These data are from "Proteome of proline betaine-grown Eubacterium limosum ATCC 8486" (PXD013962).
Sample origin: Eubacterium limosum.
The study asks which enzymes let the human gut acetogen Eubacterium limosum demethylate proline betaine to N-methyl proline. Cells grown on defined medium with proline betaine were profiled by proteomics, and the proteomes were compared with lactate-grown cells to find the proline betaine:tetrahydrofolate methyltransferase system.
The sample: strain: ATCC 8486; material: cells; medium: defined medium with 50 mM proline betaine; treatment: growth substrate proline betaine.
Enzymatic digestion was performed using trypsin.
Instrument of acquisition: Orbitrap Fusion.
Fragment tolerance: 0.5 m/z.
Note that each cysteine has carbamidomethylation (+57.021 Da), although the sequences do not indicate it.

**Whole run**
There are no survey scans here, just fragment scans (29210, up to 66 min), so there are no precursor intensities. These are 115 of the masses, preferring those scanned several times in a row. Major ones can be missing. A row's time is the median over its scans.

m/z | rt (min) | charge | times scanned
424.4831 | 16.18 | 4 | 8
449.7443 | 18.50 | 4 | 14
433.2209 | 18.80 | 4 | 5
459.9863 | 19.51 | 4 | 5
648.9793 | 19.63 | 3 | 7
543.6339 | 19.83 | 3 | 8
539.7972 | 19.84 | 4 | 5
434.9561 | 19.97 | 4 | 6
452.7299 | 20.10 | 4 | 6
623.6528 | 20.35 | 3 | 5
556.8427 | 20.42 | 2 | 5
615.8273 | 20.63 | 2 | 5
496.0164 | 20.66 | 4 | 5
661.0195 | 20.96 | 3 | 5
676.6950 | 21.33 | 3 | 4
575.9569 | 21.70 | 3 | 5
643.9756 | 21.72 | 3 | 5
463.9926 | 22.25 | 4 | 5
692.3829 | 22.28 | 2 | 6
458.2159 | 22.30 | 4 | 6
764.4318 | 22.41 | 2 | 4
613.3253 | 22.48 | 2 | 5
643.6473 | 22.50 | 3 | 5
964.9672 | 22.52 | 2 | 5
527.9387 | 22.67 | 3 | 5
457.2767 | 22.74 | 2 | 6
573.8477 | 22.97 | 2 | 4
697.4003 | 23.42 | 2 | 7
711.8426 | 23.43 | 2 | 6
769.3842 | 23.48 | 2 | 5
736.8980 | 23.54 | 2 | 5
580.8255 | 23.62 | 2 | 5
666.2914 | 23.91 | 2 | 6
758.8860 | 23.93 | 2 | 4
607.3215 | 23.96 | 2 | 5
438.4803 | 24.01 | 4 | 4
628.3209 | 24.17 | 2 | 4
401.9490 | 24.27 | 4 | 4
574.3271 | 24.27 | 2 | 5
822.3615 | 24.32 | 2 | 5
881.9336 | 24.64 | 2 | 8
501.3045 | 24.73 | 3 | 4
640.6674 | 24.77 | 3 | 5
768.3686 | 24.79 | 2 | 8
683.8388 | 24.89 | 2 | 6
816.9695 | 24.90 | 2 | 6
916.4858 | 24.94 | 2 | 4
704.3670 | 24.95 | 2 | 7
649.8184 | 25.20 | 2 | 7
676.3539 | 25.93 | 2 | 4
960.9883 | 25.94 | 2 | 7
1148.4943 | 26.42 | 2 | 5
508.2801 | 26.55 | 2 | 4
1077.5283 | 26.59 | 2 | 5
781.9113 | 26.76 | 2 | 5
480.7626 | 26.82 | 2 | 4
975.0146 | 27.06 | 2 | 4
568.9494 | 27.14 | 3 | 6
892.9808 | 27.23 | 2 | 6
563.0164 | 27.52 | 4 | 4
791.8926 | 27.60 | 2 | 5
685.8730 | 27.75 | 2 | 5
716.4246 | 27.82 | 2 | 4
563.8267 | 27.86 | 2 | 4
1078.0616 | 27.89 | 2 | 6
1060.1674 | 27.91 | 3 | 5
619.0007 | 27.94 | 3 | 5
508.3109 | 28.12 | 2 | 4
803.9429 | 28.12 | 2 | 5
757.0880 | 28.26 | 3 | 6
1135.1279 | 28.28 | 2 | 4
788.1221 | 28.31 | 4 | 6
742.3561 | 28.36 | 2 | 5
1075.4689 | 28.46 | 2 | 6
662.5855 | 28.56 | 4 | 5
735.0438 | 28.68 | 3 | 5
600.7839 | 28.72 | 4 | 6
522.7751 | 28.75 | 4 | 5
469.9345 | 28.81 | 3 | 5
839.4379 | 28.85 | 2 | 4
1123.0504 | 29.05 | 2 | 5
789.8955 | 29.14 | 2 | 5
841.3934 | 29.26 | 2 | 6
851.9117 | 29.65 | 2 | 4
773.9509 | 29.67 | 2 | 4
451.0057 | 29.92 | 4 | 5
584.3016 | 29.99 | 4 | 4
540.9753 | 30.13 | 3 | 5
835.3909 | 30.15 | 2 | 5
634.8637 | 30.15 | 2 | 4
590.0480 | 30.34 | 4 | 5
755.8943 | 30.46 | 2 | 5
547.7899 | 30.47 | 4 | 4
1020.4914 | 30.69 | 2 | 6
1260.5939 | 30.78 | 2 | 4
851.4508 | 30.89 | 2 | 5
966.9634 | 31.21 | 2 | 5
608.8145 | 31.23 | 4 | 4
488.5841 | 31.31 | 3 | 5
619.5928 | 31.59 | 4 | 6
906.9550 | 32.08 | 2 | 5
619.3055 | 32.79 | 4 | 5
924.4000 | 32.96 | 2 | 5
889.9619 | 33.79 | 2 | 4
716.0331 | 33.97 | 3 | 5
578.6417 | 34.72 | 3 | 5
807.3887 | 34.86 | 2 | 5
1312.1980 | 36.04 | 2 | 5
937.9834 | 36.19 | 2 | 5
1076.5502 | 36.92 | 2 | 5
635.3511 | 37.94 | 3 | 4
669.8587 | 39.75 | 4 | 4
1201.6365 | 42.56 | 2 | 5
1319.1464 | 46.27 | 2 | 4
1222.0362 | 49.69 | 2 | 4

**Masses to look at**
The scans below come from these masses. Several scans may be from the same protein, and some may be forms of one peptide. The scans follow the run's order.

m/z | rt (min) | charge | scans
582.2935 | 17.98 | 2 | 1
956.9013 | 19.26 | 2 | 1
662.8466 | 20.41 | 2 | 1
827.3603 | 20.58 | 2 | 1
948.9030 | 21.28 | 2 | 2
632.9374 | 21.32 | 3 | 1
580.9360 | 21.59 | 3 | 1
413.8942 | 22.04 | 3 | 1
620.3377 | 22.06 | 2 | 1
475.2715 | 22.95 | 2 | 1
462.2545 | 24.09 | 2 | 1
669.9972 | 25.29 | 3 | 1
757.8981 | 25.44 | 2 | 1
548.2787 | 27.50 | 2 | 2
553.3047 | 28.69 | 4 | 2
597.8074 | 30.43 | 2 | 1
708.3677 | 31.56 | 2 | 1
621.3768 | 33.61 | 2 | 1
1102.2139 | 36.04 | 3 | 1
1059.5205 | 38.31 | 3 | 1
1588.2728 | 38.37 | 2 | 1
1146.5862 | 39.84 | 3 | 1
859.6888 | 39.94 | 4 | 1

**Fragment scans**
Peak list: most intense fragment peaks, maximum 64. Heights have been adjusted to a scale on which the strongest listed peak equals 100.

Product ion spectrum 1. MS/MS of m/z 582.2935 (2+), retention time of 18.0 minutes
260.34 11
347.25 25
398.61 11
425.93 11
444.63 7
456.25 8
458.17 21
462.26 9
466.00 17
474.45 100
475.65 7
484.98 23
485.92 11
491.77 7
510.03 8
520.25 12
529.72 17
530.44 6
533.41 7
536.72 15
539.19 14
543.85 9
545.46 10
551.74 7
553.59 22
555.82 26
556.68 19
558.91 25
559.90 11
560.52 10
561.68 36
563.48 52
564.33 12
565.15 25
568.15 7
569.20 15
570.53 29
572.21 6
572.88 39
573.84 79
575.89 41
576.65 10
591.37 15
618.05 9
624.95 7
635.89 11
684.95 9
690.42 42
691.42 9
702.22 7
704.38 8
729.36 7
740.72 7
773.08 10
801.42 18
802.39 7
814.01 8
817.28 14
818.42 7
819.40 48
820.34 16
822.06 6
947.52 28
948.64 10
Leading candidate: SEKEVEDSLK [firm]
Peaks accounted for: 474.45 = y8 2+, 819.40 = y7, 690.42 = y6, 572.88 = parent-H2O 2+, 947.52 = y8, 347.25 = y3, 801.42 = y7-H2O, 820.34 = y7 isotope, 591.37 = y5, 817.28 = b7, 260.34 = y2, 948.64 = y8 isotope, 691.42 = y6 isotope, 462.26 = y4, 456.25 = b4-H2O, 702.22 = b6, 818.42 = b7 isotope

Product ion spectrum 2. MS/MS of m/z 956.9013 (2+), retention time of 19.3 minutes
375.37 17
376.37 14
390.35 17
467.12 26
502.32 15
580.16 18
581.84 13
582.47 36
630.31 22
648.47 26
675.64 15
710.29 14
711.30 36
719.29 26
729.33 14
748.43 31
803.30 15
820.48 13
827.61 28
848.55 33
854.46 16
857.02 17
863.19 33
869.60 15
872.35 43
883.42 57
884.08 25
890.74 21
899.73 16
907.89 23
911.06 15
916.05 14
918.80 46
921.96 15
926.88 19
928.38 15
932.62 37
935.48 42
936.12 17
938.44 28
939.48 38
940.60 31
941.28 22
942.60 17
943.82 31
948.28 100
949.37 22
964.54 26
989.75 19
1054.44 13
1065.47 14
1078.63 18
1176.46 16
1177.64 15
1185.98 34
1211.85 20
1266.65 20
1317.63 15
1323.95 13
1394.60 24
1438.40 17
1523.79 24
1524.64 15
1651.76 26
Leading candidate: AVM[+15.9949]AEETSETEAEEKNE [firm]
Peaks accounted for: 948.28 = parent-H2O 2+, 883.42 = b16 2+, 848.55 = y7, 748.43 = b7, 648.47 = y5, 1651.76 = b15, 719.29 = y6, 964.54 = b9, 1394.60 = b13, 1523.79 = b14, 630.31 = y5-H2O or b6-NH3, 1266.65 = y11, 1078.63 = y9, 390.35 = y3, 1176.46 = b11-H2O, 502.32 = y4-NH3, 1177.64 = b11-H2O isotope, 1065.47 = b10

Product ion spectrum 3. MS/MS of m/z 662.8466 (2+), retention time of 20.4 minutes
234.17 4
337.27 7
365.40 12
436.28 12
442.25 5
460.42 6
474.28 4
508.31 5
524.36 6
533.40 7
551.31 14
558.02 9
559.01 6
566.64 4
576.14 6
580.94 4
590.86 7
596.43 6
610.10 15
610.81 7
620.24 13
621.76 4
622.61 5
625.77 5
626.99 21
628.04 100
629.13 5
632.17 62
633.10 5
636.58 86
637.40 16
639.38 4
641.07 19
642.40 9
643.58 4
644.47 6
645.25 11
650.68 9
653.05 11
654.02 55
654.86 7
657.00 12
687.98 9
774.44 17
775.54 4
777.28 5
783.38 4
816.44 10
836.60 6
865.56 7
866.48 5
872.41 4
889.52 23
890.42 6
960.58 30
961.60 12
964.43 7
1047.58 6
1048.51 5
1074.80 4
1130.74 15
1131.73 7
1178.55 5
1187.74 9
Leading candidate: HGGIAN[+0.9840]NAEVTIK [firm]
Peaks accounted for: 654.02 = parent-H2O 2+, 960.58 = y9, 889.52 = y8, 774.44 = y7, 1130.74 = y11, 551.31 = b6, 365.40 = b4, 961.60 = y9 isotope, 436.28 = b5, 1187.74 = y12, 642.40 = y6-H2O, 964.43 = b10, 1131.73 = y11 isotope, 337.27 = a4, 865.56 = b9, 890.42 = y8 isotope, 460.42 = y4, 1047.58 = b11-H2O, 1178.55 = b12, 866.48 = b9 isotope, 872.41 = y8-NH3, 643.58 = y6-H2O isotope, 775.54 = y7 isotope, 234.17 = b3-H2O

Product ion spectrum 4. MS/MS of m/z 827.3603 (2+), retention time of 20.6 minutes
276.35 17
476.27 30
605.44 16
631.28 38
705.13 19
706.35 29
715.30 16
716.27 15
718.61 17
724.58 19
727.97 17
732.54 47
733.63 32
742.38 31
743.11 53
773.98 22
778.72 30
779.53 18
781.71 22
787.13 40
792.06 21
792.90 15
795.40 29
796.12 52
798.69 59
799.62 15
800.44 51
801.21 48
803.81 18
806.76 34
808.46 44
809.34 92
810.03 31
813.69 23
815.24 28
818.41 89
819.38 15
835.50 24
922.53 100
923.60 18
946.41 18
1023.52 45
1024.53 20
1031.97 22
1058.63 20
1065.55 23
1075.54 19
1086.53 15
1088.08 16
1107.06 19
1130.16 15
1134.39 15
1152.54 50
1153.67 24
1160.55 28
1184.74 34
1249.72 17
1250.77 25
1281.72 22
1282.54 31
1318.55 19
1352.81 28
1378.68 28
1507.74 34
Leading candidate: AVMAEETSETEAEEK [firm]
Peaks accounted for: 922.53 = y8, 818.41 = parent-H2O 2+, 1152.54 = y10, 1023.52 = y9, 631.28 = b6, 1507.74 = b14, 742.38 = y13 2+, 476.27 = y4, 706.35 = y6, 1160.55 = b11-H2O, 1378.68 = b13, 1153.67 = y10 isotope, 835.50 = y7, 1281.72 = y11, 792.06 = y14 2+, 1024.53 = y9 isotope, 923.60 = y8 isotope, 1249.72 = b12, 276.35 = y2, 605.44 = y5

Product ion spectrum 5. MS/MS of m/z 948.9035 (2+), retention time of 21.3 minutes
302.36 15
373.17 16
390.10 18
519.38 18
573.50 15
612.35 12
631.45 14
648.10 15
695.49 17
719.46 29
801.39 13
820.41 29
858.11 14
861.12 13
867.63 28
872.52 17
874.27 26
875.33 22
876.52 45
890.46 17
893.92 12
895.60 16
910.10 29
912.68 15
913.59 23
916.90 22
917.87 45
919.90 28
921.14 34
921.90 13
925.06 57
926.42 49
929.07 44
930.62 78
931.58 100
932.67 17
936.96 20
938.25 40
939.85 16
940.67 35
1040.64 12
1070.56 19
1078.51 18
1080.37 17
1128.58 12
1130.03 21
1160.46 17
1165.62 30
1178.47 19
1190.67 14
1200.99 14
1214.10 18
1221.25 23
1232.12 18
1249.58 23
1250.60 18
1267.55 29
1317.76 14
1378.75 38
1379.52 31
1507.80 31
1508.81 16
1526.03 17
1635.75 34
Relative to scan 2, the neutral mass is about 16.00 Da lighter. The peaks in common include scan 2's y3, y6 and y9. Shifted by that mass: that scan's b13 to 1378.75, b14 to 1507.80, b15 to 1635.75.
Leading candidate: AVMAEETSETEAEEKNE [firm]
Peaks accounted for: 930.62 = b9-H2O, 1378.75 = b13, 1635.75 = b15, 1507.80 = b14, 1165.62 = y10, 719.46 = y6, 1249.58 = b12, 913.59 = y16 2+, 1178.47 = b11, 519.38 = y4, 1250.60 = b12 isotope, 390.10 = y3, 1078.51 = y9, 1160.46 = b11-H2O, 939.85 = parent-H2O 2+, 1508.81 = b14 isotope, 373.17 = b4, 302.36 = b3, 631.45 = b6, 801.39 = b8-H2O

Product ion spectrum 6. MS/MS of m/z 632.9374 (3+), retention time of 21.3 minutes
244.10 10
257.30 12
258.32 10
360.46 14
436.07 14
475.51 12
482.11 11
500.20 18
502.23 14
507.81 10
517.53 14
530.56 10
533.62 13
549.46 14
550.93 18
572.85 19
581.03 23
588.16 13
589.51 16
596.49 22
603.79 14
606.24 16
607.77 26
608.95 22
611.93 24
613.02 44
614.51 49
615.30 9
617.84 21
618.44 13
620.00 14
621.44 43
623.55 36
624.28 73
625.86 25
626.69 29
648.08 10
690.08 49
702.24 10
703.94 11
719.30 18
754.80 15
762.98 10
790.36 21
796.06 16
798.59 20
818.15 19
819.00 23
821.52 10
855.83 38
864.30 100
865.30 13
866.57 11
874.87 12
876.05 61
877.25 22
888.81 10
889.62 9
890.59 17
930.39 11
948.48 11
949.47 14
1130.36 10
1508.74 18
Compared with scan 2, the neutral mass is about 16.00 Da lighter. Shared peaks include scan 2's y5 and y6. Shifted by that mass: scan 2's b9 to 948.48.
Leading candidate: AVMAEETSETEAEEKNE [firm]
Peaks accounted for: 864.30 = y15 2+, 690.08 = b13 2+, 581.03 = b11-H2O 2+, 798.59 = y14 2+, 719.30 = y6, 360.46 = y6 2+, 502.23 = b5, 949.47 = y8, 475.51 = y8 2+, 948.48 = b9, 866.57 = b16-H2O 2+, 930.39 = b9-H2O, 702.24 = y6-NH3, 244.10 = y2-H2O, 648.08 = y5, 762.98 = y13 2+

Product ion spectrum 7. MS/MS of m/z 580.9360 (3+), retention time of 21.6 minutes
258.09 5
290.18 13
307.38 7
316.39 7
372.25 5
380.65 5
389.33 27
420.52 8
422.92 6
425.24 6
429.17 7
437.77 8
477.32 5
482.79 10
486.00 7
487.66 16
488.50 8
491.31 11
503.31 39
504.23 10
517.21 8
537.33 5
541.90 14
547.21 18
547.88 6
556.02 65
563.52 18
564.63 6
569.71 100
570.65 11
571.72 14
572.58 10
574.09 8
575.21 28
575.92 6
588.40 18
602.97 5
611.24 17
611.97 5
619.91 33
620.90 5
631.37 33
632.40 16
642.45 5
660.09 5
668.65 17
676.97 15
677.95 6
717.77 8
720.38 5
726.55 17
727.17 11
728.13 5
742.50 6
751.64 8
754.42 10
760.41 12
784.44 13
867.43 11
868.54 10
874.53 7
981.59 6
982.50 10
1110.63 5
Leading candidate: WVHSEDLNEQNVDR [firm]
Peaks accounted for: 556.02 = b9 2+, 503.31 = y4, 631.37 = y5, 619.91 = b10 2+, 575.21 = parent-H2O 3+, 389.33 = y3, 726.55 = b12 2+, 632.40 = y5 isotope, 676.97 = b11 2+, 290.18 = y2, 760.41 = y6, 867.43 = b7, 491.31 = b8 2+, 754.42 = b6, 504.23 = y4 isotope, 437.77 = y7 2+, 316.39 = y5 2+, 874.53 = y7, 425.24 = b7-H2O 2+, 981.59 = b8, 1110.63 = b9, 660.09 = y11 2+, 372.25 = y3-NH3

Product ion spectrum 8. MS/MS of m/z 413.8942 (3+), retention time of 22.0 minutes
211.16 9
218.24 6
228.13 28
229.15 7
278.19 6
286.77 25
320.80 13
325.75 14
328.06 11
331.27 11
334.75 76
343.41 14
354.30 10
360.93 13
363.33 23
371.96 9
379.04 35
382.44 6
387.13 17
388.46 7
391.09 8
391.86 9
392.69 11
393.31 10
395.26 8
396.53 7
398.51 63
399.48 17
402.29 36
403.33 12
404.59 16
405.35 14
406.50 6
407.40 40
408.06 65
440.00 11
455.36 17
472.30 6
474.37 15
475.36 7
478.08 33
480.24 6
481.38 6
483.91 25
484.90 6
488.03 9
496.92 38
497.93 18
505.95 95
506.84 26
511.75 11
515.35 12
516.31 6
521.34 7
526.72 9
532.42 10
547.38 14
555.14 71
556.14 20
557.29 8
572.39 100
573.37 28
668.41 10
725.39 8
Leading candidate: HSEGSGLGLAIAK [firm]
Peaks accounted for: 572.39 = y6, 334.75 = b7 2+, 555.14 = b6, 408.06 = parent-H2O 3+, 402.29 = y4, 573.37 = y6 isotope, 286.77 = y6 2+, 363.33 = b8 2+, 556.14 = b6 isotope, 455.36 = b10 2+, 547.38 = b12 2+, 343.41 = y7 2+, 403.33 = y4 isotope, 515.35 = y5, 511.75 = b11 2+, 331.27 = y3, 354.30 = b3 or b8-H2O 2+, 668.41 = b7 or y7-NH3, 371.96 = y8 2+, 725.39 = b8, 218.24 = y2, 480.24 = b5-H2O

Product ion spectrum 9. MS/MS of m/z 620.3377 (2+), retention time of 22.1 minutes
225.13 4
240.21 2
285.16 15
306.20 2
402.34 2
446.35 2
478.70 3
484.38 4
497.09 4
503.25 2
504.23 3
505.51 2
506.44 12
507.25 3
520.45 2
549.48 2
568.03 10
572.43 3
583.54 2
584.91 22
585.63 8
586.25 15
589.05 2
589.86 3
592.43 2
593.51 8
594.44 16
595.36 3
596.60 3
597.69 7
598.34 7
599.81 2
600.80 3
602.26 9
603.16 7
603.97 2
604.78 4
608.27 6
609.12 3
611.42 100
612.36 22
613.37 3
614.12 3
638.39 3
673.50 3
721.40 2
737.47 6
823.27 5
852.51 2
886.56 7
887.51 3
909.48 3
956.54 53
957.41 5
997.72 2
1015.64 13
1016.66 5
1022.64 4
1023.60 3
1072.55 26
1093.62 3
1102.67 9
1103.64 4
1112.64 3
Leading candidate: HSEGSGLGLAIAK [firm]
Peaks accounted for: 611.42 = parent-H2O 2+, 1015.64 = y11, 1102.67 = y12, 886.56 = y10, 1016.66 = y11 isotope, 1022.64 = b11, 225.13 = b2, 1103.64 = y12 isotope, 909.48 = b10, 887.51 = y10 isotope, 572.43 = y6, 1023.60 = b11 isotope, 1093.62 = b12, 997.72 = y11-H2O, 402.34 = y4

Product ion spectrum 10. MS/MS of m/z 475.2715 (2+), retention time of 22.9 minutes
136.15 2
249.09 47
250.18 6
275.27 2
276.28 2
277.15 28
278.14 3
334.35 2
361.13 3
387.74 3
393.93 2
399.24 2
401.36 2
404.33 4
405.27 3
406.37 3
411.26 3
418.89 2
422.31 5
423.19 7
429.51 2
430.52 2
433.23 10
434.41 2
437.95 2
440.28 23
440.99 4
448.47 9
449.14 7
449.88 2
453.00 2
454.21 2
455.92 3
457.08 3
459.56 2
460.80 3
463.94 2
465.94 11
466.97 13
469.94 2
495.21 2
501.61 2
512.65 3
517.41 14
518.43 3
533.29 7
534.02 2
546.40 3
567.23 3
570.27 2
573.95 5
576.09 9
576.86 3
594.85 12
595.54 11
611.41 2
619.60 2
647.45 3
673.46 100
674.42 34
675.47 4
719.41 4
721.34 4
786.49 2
Leading candidate: YIGVLEQK [firm]
Peaks accounted for: 673.46 = y6, 249.09 = a2, 674.42 = y6 isotope, 277.15 = b2, 517.41 = y4, 433.23 = b4, 675.47 = b6, 404.33 = y3, 647.45 = a6, 546.40 = b5, 334.35 = b3, 434.41 = b4 isotope, 275.27 = y2

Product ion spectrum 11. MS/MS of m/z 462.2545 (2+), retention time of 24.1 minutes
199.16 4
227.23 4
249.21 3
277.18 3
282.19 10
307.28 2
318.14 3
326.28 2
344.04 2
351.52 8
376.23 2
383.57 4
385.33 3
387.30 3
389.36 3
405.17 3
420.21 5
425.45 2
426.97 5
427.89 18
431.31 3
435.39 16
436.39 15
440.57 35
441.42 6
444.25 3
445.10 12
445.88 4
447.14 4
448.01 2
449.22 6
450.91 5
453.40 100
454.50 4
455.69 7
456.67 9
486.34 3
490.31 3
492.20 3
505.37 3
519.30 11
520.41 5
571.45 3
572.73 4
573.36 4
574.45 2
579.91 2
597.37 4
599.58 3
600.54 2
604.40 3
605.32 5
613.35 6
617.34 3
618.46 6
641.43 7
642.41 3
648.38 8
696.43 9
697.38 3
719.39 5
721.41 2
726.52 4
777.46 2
Leading candidate: FGTVVLCK [firm]
Peaks accounted for: 453.40 = parent-H2O 2+, 519.30 = y4, 618.46 = y5, 420.21 = y3, 719.39 = y6, 520.41 = y4 isotope, 486.34 = b5-H2O, 387.30 = b4-H2O, 617.34 = b6, 405.17 = b4, 777.46 = b7, 307.28 = y2

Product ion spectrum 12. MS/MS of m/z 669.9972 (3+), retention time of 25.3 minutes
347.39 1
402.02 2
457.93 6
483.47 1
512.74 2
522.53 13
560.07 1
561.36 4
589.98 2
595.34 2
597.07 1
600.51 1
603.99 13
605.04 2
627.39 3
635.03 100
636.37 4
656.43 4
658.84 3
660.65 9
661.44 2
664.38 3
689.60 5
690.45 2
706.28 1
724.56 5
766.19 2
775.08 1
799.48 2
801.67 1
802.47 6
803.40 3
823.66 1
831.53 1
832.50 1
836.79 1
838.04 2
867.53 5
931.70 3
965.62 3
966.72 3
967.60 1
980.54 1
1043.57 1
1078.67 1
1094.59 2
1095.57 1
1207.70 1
Leading candidate: HRYEVNDEYIQTLAEK [firm]
Peaks accounted for: 522.53 = b8 2+, 603.99 = b9 2+, 660.65 = b10 2+, 802.47 = y7, 457.93 = b7 2+, 724.56 = b11 2+, 561.36 = y5, 965.62 = y8, 931.70 = b15 2+, 803.40 = y7 isotope, 1094.59 = y9, 1095.57 = y9 isotope

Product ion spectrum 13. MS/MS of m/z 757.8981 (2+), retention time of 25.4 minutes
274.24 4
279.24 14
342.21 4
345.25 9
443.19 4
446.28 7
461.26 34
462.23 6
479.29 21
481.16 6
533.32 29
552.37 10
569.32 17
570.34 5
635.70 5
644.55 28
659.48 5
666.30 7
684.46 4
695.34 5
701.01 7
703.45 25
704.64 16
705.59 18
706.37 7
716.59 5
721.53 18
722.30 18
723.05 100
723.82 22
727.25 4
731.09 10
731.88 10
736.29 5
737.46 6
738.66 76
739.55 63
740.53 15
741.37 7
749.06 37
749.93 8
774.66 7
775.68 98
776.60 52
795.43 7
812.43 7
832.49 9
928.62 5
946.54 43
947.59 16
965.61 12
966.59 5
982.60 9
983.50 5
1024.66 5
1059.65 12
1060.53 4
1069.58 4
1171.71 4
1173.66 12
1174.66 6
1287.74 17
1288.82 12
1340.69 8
Leading candidate: NINNINEGLSTAVR [firm]
Peaks accounted for: 946.54 = y9, 749.06 = parent-H2O 2+, 533.32 = y5, 644.55 = y12 2+, 703.45 = y7, 569.32 = b5, 1287.74 = y12, 947.59 = y9 isotope, 1173.66 = y11, 1288.82 = y12 isotope, 1059.65 = y10, 552.37 = b5-NH3, 832.49 = y8, 345.25 = y3, 982.60 = b9, 1340.69 = b13, 812.43 = b7, 701.01 = y13 2+, 666.30 = b6-NH3, 446.28 = y4, 795.43 = b7-NH3, 1174.66 = y11 isotope, 928.62 = y9-H2O, 983.50 = b9 isotope, 570.34 = b5 isotope, 1060.53 = y10 isotope, 1069.58 = b10, 274.24 = y2, 342.21 = b3

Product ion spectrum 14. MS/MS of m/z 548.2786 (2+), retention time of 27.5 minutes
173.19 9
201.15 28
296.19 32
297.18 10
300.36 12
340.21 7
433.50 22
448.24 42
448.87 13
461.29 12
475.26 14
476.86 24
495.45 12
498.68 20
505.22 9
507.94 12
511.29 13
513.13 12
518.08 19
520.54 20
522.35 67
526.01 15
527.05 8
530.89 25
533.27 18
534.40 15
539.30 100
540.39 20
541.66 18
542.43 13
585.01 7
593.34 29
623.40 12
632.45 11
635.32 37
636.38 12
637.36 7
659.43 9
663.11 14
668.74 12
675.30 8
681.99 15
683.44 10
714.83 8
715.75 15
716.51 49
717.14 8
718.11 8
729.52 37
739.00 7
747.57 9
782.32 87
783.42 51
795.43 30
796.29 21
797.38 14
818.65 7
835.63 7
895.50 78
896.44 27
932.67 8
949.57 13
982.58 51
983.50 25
Leading candidate: ISLFCNVDK [firm]
Peaks accounted for: 539.30 = parent-H2O 2+, 782.32 = y6, 895.50 = y7, 982.58 = y8, 783.42 = y6 isotope, 448.24 = y7 2+, 635.32 = y5, 296.19 = b3-H2O, 593.34 = a5, 201.15 = b2, 896.44 = y7 isotope, 983.50 = y8 isotope, 475.26 = y4, 949.57 = b8, 636.38 = y5 isotope, 461.29 = b4, 173.19 = a2

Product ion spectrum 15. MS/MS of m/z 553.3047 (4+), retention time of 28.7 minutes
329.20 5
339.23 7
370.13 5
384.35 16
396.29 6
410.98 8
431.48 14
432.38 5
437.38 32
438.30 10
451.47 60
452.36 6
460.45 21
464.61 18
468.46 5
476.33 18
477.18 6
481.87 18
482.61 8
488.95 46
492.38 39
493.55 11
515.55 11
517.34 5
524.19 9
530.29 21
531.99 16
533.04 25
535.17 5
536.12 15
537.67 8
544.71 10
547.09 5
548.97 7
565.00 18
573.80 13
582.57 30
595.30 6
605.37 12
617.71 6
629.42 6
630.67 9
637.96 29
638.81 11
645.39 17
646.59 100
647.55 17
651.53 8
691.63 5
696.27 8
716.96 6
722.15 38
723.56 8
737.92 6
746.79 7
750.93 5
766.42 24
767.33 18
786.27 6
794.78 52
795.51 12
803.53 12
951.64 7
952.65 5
Leading candidate: RGDYLGGTVQVIPHITNEIK [firm]
Peaks accounted for: 646.59 = y11 2+, 492.38 = b4, 582.57 = y10 2+, 533.04 = y9 2+, 460.45 = b9 2+, 476.33 = y8 2+, 565.00 = b11-H2O 2+, 464.61 = y12 3+, 431.48 = y11 3+, 803.53 = y15 2+, 605.37 = b5, 493.55 = b4 isotope, 524.19 = b10 2+, 630.67 = b12 2+, 410.98 = b8 2+, 696.27 = y12 2+, 951.64 = y8, 952.65 = y8 isotope, 329.20 = b3

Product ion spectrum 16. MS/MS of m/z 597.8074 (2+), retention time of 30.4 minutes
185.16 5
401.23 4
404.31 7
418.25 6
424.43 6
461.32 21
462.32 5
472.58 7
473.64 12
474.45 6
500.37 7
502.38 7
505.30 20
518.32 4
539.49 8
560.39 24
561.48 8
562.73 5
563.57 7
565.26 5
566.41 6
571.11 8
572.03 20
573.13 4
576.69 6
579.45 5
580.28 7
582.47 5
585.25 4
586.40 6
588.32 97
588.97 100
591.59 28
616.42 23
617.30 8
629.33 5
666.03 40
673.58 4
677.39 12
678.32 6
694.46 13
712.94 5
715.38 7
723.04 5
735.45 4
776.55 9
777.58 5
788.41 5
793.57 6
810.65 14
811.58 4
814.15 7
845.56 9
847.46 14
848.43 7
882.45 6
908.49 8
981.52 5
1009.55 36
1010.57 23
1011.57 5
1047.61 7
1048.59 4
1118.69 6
Leading candidate: ALTDDLFEAAK selected as M+1 [firm]
Peaks accounted for: 588.32 = parent-H2O 2+, 1009.55 = y9, 1010.57 = y9 isotope, 505.30 = y9 2+, 776.55 = b7, 908.49 = y8, 1047.61 = b10, 418.25 = y4, 793.57 = y7, 565.26 = y5, 629.33 = b6, 185.16 = b2, 777.58 = b7 isotope, 1048.59 = b10 isotope

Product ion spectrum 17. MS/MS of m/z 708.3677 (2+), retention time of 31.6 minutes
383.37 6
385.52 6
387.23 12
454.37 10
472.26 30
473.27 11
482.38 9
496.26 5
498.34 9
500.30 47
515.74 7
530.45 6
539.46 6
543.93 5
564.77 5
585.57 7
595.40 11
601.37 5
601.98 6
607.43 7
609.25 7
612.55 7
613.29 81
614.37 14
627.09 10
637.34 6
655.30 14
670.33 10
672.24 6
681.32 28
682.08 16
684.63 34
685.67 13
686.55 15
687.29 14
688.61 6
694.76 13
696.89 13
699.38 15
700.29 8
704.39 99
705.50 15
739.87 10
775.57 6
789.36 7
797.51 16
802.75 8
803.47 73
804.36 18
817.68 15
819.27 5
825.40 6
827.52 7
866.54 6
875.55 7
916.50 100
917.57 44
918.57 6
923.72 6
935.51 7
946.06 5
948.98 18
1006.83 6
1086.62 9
Leading candidate: DVDGIIVPGGFGNR [firm]
Peaks accounted for: 916.50 = y9, 704.39 = y7, 613.29 = b6, 803.47 = y8, 500.30 = b5, 917.57 = y9 isotope, 472.26 = a5, 804.36 = y8 isotope, 705.50 = y7 isotope, 699.38 = parent-H2O 2+, 614.37 = b6 isotope, 387.23 = b4, 595.40 = b6-H2O, 482.38 = b5-H2O, 1086.62 = y11, 607.43 = y6, 866.54 = b9, 543.93 = y11 2+, 601.37 = y12 2+

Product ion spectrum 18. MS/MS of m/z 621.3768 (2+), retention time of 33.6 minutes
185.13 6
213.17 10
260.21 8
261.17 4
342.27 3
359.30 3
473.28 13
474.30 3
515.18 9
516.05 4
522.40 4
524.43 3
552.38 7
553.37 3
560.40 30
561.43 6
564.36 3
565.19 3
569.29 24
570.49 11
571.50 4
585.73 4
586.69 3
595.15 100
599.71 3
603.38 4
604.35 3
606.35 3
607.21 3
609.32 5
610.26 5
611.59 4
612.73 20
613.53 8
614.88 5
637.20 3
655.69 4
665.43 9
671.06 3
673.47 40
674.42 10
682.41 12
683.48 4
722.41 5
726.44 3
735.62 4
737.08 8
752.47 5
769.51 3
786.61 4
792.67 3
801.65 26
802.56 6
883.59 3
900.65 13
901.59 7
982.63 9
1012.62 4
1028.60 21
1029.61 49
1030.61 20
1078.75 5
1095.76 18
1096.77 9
Leading candidate: VIENLLSNVLK [firm]
Peaks accounted for: 1029.61 = y9, 673.47 = y6, 560.40 = y5, 569.29 = b5, 1030.61 = y9 isotope, 1095.76 = b10, 900.65 = y8, 473.28 = y4, 682.41 = b6, 674.42 = y6 isotope, 213.17 = b2, 982.63 = b9, 1096.77 = b10 isotope, 515.18 = y9 2+, 665.43 = b6-NH3, 260.21 = y2, 552.38 = b5-NH3, 901.59 = y8 isotope, 561.43 = y5 isotope, 185.13 = a2, 752.47 = b7-NH3, 683.48 = b6 isotope, 1012.62 = y9-NH3, 786.61 = y7, 474.30 = y4 isotope, 359.30 = y3, 553.37 = b5-NH3 isotope

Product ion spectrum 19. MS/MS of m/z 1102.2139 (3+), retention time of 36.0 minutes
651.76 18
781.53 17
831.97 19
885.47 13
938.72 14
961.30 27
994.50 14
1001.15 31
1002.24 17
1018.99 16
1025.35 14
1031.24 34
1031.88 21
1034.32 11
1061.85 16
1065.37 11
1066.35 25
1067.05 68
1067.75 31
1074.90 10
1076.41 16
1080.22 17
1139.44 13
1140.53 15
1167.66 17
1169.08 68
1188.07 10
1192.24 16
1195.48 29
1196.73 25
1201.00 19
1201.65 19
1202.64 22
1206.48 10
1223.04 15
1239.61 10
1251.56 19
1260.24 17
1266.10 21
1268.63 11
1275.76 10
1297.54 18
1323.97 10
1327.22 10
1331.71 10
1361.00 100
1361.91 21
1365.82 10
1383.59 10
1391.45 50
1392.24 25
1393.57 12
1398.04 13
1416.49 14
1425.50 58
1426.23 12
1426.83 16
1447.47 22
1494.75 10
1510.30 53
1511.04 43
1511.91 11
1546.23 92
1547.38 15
Leading candidate: NVAGLEGANSIELDEETPYPVISLMEEQKK selected as M+1 [good]
Peaks accounted for: 1361.00 = y24 2+, 1546.23 = y28 2+, 1425.50 = y25 2+, 1510.30 = y27 2+, 1031.24 = y28 3+, 961.30 = y16 2+, 831.97 = y14 2+, 1251.56 = b13-NH3, 781.53 = y13 2+, 1018.99 = y17 2+, 1139.44 = y19 2+, 1268.63 = b13, 1383.59 = b14, 1074.90 = y18 2+, 1239.61 = y21 2+

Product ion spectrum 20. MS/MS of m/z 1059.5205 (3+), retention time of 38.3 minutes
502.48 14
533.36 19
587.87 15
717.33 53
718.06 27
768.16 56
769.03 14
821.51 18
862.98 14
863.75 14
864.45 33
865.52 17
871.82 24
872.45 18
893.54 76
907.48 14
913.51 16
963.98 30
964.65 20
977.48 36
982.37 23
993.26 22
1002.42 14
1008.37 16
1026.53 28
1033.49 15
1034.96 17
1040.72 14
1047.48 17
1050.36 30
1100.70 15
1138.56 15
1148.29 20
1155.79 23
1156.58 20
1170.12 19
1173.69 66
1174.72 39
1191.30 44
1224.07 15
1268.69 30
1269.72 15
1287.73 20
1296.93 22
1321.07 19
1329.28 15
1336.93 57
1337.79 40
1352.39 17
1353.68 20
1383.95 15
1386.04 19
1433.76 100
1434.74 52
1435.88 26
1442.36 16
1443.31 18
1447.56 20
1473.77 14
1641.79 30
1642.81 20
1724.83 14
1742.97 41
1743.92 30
Leading candidate: NVAGLEGANSIELDEETPYPVISLMEEQK selected as M+1 [good]
Peaks accounted for: 1433.76 = y12, 1173.69 = y10, 768.16 = y13 2+, 717.33 = y12 2+, 1434.74 = y12 isotope, 1191.30 = b23-H2O 2+, 1742.97 = b17, 1174.72 = y10 isotope, 977.48 = y8, 864.45 = y7, 1743.92 = b17 isotope, 1050.36 = b20 2+, 1268.69 = b13, 1641.79 = b16, 1026.53 = b11, 871.82 = b17 2+, 1296.93 = y23 2+, 1287.73 = y23-H2O 2+, 1642.81 = b16 isotope, 533.36 = y4, 821.51 = b16 2+, 865.52 = y7 isotope, 913.51 = b10, 1442.36 = b27-H2O 2+, 1138.56 = b12-NH3, 1269.72 = b13 isotope, 862.98 = b17-H2O 2+, 1724.83 = b17-H2O

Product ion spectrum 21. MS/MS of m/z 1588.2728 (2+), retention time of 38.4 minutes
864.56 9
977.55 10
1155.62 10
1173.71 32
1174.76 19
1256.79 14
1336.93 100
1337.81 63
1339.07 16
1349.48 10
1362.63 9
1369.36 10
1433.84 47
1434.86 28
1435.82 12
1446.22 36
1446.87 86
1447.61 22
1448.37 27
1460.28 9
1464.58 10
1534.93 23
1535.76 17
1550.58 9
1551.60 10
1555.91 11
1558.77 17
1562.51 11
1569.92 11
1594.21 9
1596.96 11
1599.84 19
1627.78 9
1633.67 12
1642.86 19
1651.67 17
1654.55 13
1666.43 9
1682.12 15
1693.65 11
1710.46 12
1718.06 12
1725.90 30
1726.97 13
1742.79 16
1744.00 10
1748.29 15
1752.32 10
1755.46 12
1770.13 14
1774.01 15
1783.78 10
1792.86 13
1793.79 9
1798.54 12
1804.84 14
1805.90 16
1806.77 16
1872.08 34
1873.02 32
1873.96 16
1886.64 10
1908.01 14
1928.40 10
Leading candidate: NVAGLEGANSIELDEETPYPVISLMEEQK [good]
Peaks accounted for: 1336.93 = y11, 1337.81 = y11 isotope, 1433.84 = y12, 1446.22 = y26 2+, 1173.71 = y10, 1725.90 = b17-NH3, 1434.86 = y12 isotope, 1534.93 = y13, 1174.76 = y10 isotope, 1535.76 = y13 isotope, 1742.79 = b17, 1908.01 = y16, 1792.86 = y15, 1726.97 = b17-NH3 isotope, 977.55 = y8, 1155.62 = b12, 864.56 = y7, 1793.79 = y15 isotope

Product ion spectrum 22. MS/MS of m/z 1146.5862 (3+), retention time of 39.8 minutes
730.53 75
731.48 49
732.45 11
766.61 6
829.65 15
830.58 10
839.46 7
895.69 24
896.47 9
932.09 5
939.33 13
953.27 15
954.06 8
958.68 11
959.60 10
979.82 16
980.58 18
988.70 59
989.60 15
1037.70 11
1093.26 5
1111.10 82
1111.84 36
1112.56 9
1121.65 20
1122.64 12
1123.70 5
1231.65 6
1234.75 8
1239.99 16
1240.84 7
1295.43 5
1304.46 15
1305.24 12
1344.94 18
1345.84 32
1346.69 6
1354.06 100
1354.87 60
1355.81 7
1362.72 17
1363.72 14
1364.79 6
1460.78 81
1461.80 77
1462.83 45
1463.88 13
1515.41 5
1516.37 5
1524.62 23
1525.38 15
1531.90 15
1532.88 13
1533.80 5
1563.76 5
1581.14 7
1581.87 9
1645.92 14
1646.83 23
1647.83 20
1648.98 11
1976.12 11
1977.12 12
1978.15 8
Leading candidate: ISLFCNVDKDAVVTNLDAPELYEVPLMLEK selected as M+2 [tentative] or ISLFCNVDKDAVVTN[+0.9840]LDAPELYEVPLMLEK selected as M+1 [speculative] or ISLFCN[+0.9840]VDKDAVVTNLDAPELYEVPLMLEK selected as M+1 [speculative]
Peaks accounted for under the best match: 1354.06 = b24 2+, 1460.78 = y12, 730.53 = y6, 988.70 = b18 2+, 895.69 = b16 2+, 1646.83 = y14, 1524.62 = b27 2+, 1647.83 = y14 isotope, 1121.65 = y9, 1344.94 = b24-H2O 2+, 1362.72 = b12, 1239.99 = b22 2+, 1304.46 = b23 2+, 1531.90 = y13, 829.65 = y7, 953.27 = b17 2+, 1363.72 = y11, 939.33 = y25 3+, 1532.88 = y13 isotope, 1977.12 = b18 isotope, 958.68 = y8, 1037.70 = y18 2+, 1976.12 = b18, 1234.75 = y10, 1581.14 = b28 2+, 766.61 = y13 2+, 1364.79 = y11 isotope, 1515.41 = b27-H2O 2+, 1295.43 = b23-H2O 2+

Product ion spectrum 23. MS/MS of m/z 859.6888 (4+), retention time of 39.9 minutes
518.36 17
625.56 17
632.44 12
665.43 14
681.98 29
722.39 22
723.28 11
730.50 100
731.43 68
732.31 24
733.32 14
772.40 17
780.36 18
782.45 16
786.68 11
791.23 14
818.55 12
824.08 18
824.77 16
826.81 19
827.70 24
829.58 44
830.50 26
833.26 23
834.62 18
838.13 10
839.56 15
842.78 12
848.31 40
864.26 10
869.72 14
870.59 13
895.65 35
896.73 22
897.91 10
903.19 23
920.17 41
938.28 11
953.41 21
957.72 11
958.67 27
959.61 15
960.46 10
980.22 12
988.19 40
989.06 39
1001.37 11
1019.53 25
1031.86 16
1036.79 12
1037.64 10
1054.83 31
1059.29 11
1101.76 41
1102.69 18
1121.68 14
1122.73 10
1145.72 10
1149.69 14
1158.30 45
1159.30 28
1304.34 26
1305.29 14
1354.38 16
Leading candidate: ISLFCNVDKDAVVTNLDAPELYEVPLMLEK [good]
Peaks accounted for: 730.50 = y6, 1158.30 = b21 2+, 829.58 = y7, 1101.76 = b20 2+, 988.19 = y17 2+, 895.65 = b16 2+, 681.98 = b12 2+, 958.67 = y8, 1304.34 = b23 2+, 830.50 = y7 isotope, 953.41 = b17 2+, 834.62 = b7, 959.61 = y8 isotope, 1121.68 = y9, 632.44 = b11 2+

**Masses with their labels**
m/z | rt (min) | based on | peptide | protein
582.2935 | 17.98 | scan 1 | SEKEVEDSLK | pyrG
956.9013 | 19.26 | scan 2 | AVM[+15.9949]AEETSETEAEEKNE | histidine kinase (A0AAC9W1I8)
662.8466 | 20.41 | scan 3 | HGGIAN[+0.9840]NAEVTIK | pyrG
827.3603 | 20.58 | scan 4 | AVMAEETSETEAEEK | histidine kinase (A0AAC9W1I8)
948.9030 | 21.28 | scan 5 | AVMAEETSETEAEEKNE | histidine kinase (A0AAC9W1I8)
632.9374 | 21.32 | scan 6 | AVMAEETSETEAEEKNE | histidine kinase (A0AAC9W1I8)
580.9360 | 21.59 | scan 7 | WVHSEDLNEQNVDR | pyrG
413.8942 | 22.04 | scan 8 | HSEGSGLGLAIAK | histidine kinase (A0AAC9W1I8)
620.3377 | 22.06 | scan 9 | HSEGSGLGLAIAK | histidine kinase (A0AAC9W1I8)
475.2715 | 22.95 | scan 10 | YIGVLEQK | histidine kinase (A0AAC9W1I8)
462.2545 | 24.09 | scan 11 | FGTVVLCK | histidine kinase (A0AAC9W1I8)
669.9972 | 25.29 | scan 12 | HRYEVNDEYIQTLAEK | pyrG
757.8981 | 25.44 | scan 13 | NINNINEGLSTAVR | histidine kinase (A0AAC9W1I8)
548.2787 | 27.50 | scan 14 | ISLFCNVDK | pyrG
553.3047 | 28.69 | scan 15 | RGDYLGGTVQVIPHITNEIK | pyrG
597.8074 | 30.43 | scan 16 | ALTDDLFEAAK selected as M+1 | histidine kinase (A0AAC9W1I8)
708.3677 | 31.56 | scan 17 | DVDGIIVPGGFGNR | pyrG
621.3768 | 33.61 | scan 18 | VIENLLSNVLK | histidine kinase (A0AAC9W1I8)
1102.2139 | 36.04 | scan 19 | NVAGLEGANSIELDEETPYPVISLMEEQKK selected as M+1 | pyrG
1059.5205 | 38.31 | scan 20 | NVAGLEGANSIELDEETPYPVISLMEEQK selected as M+1 | pyrG
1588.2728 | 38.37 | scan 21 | NVAGLEGANSIELDEETPYPVISLMEEQK | pyrG
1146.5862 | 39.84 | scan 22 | ISLFCNVDKDAVVTNLDAPELYEVPLMLEK selected as M+2 (uncertain) | pyrG
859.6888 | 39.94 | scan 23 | ISLFCNVDKDAVVTNLDAPELYEVPLMLEK | pyrG

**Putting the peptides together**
- Scans 1, 3, 7, 12, 14, 15, 17, 19, 20, 21, 22 and 23: 10 peptides of CTP synthase (pyrG, A0AAC9QYV7). These scans cover residues 105-124, 215-224, 227-256, 317-343, 347-360, 396-425 and 464-479 of its 540 residues.
- Scans 2, 4, 5, 6, 8, 9, 10, 11, 13, 16 and 18: 8 peptides of histidine kinase (B2M23_00505, A0AAC9W1I8). These scans cover residues 387-394, 496-509, 560-567, 573-583, 641-651, 703-715 and 751-767 of its 767 residues.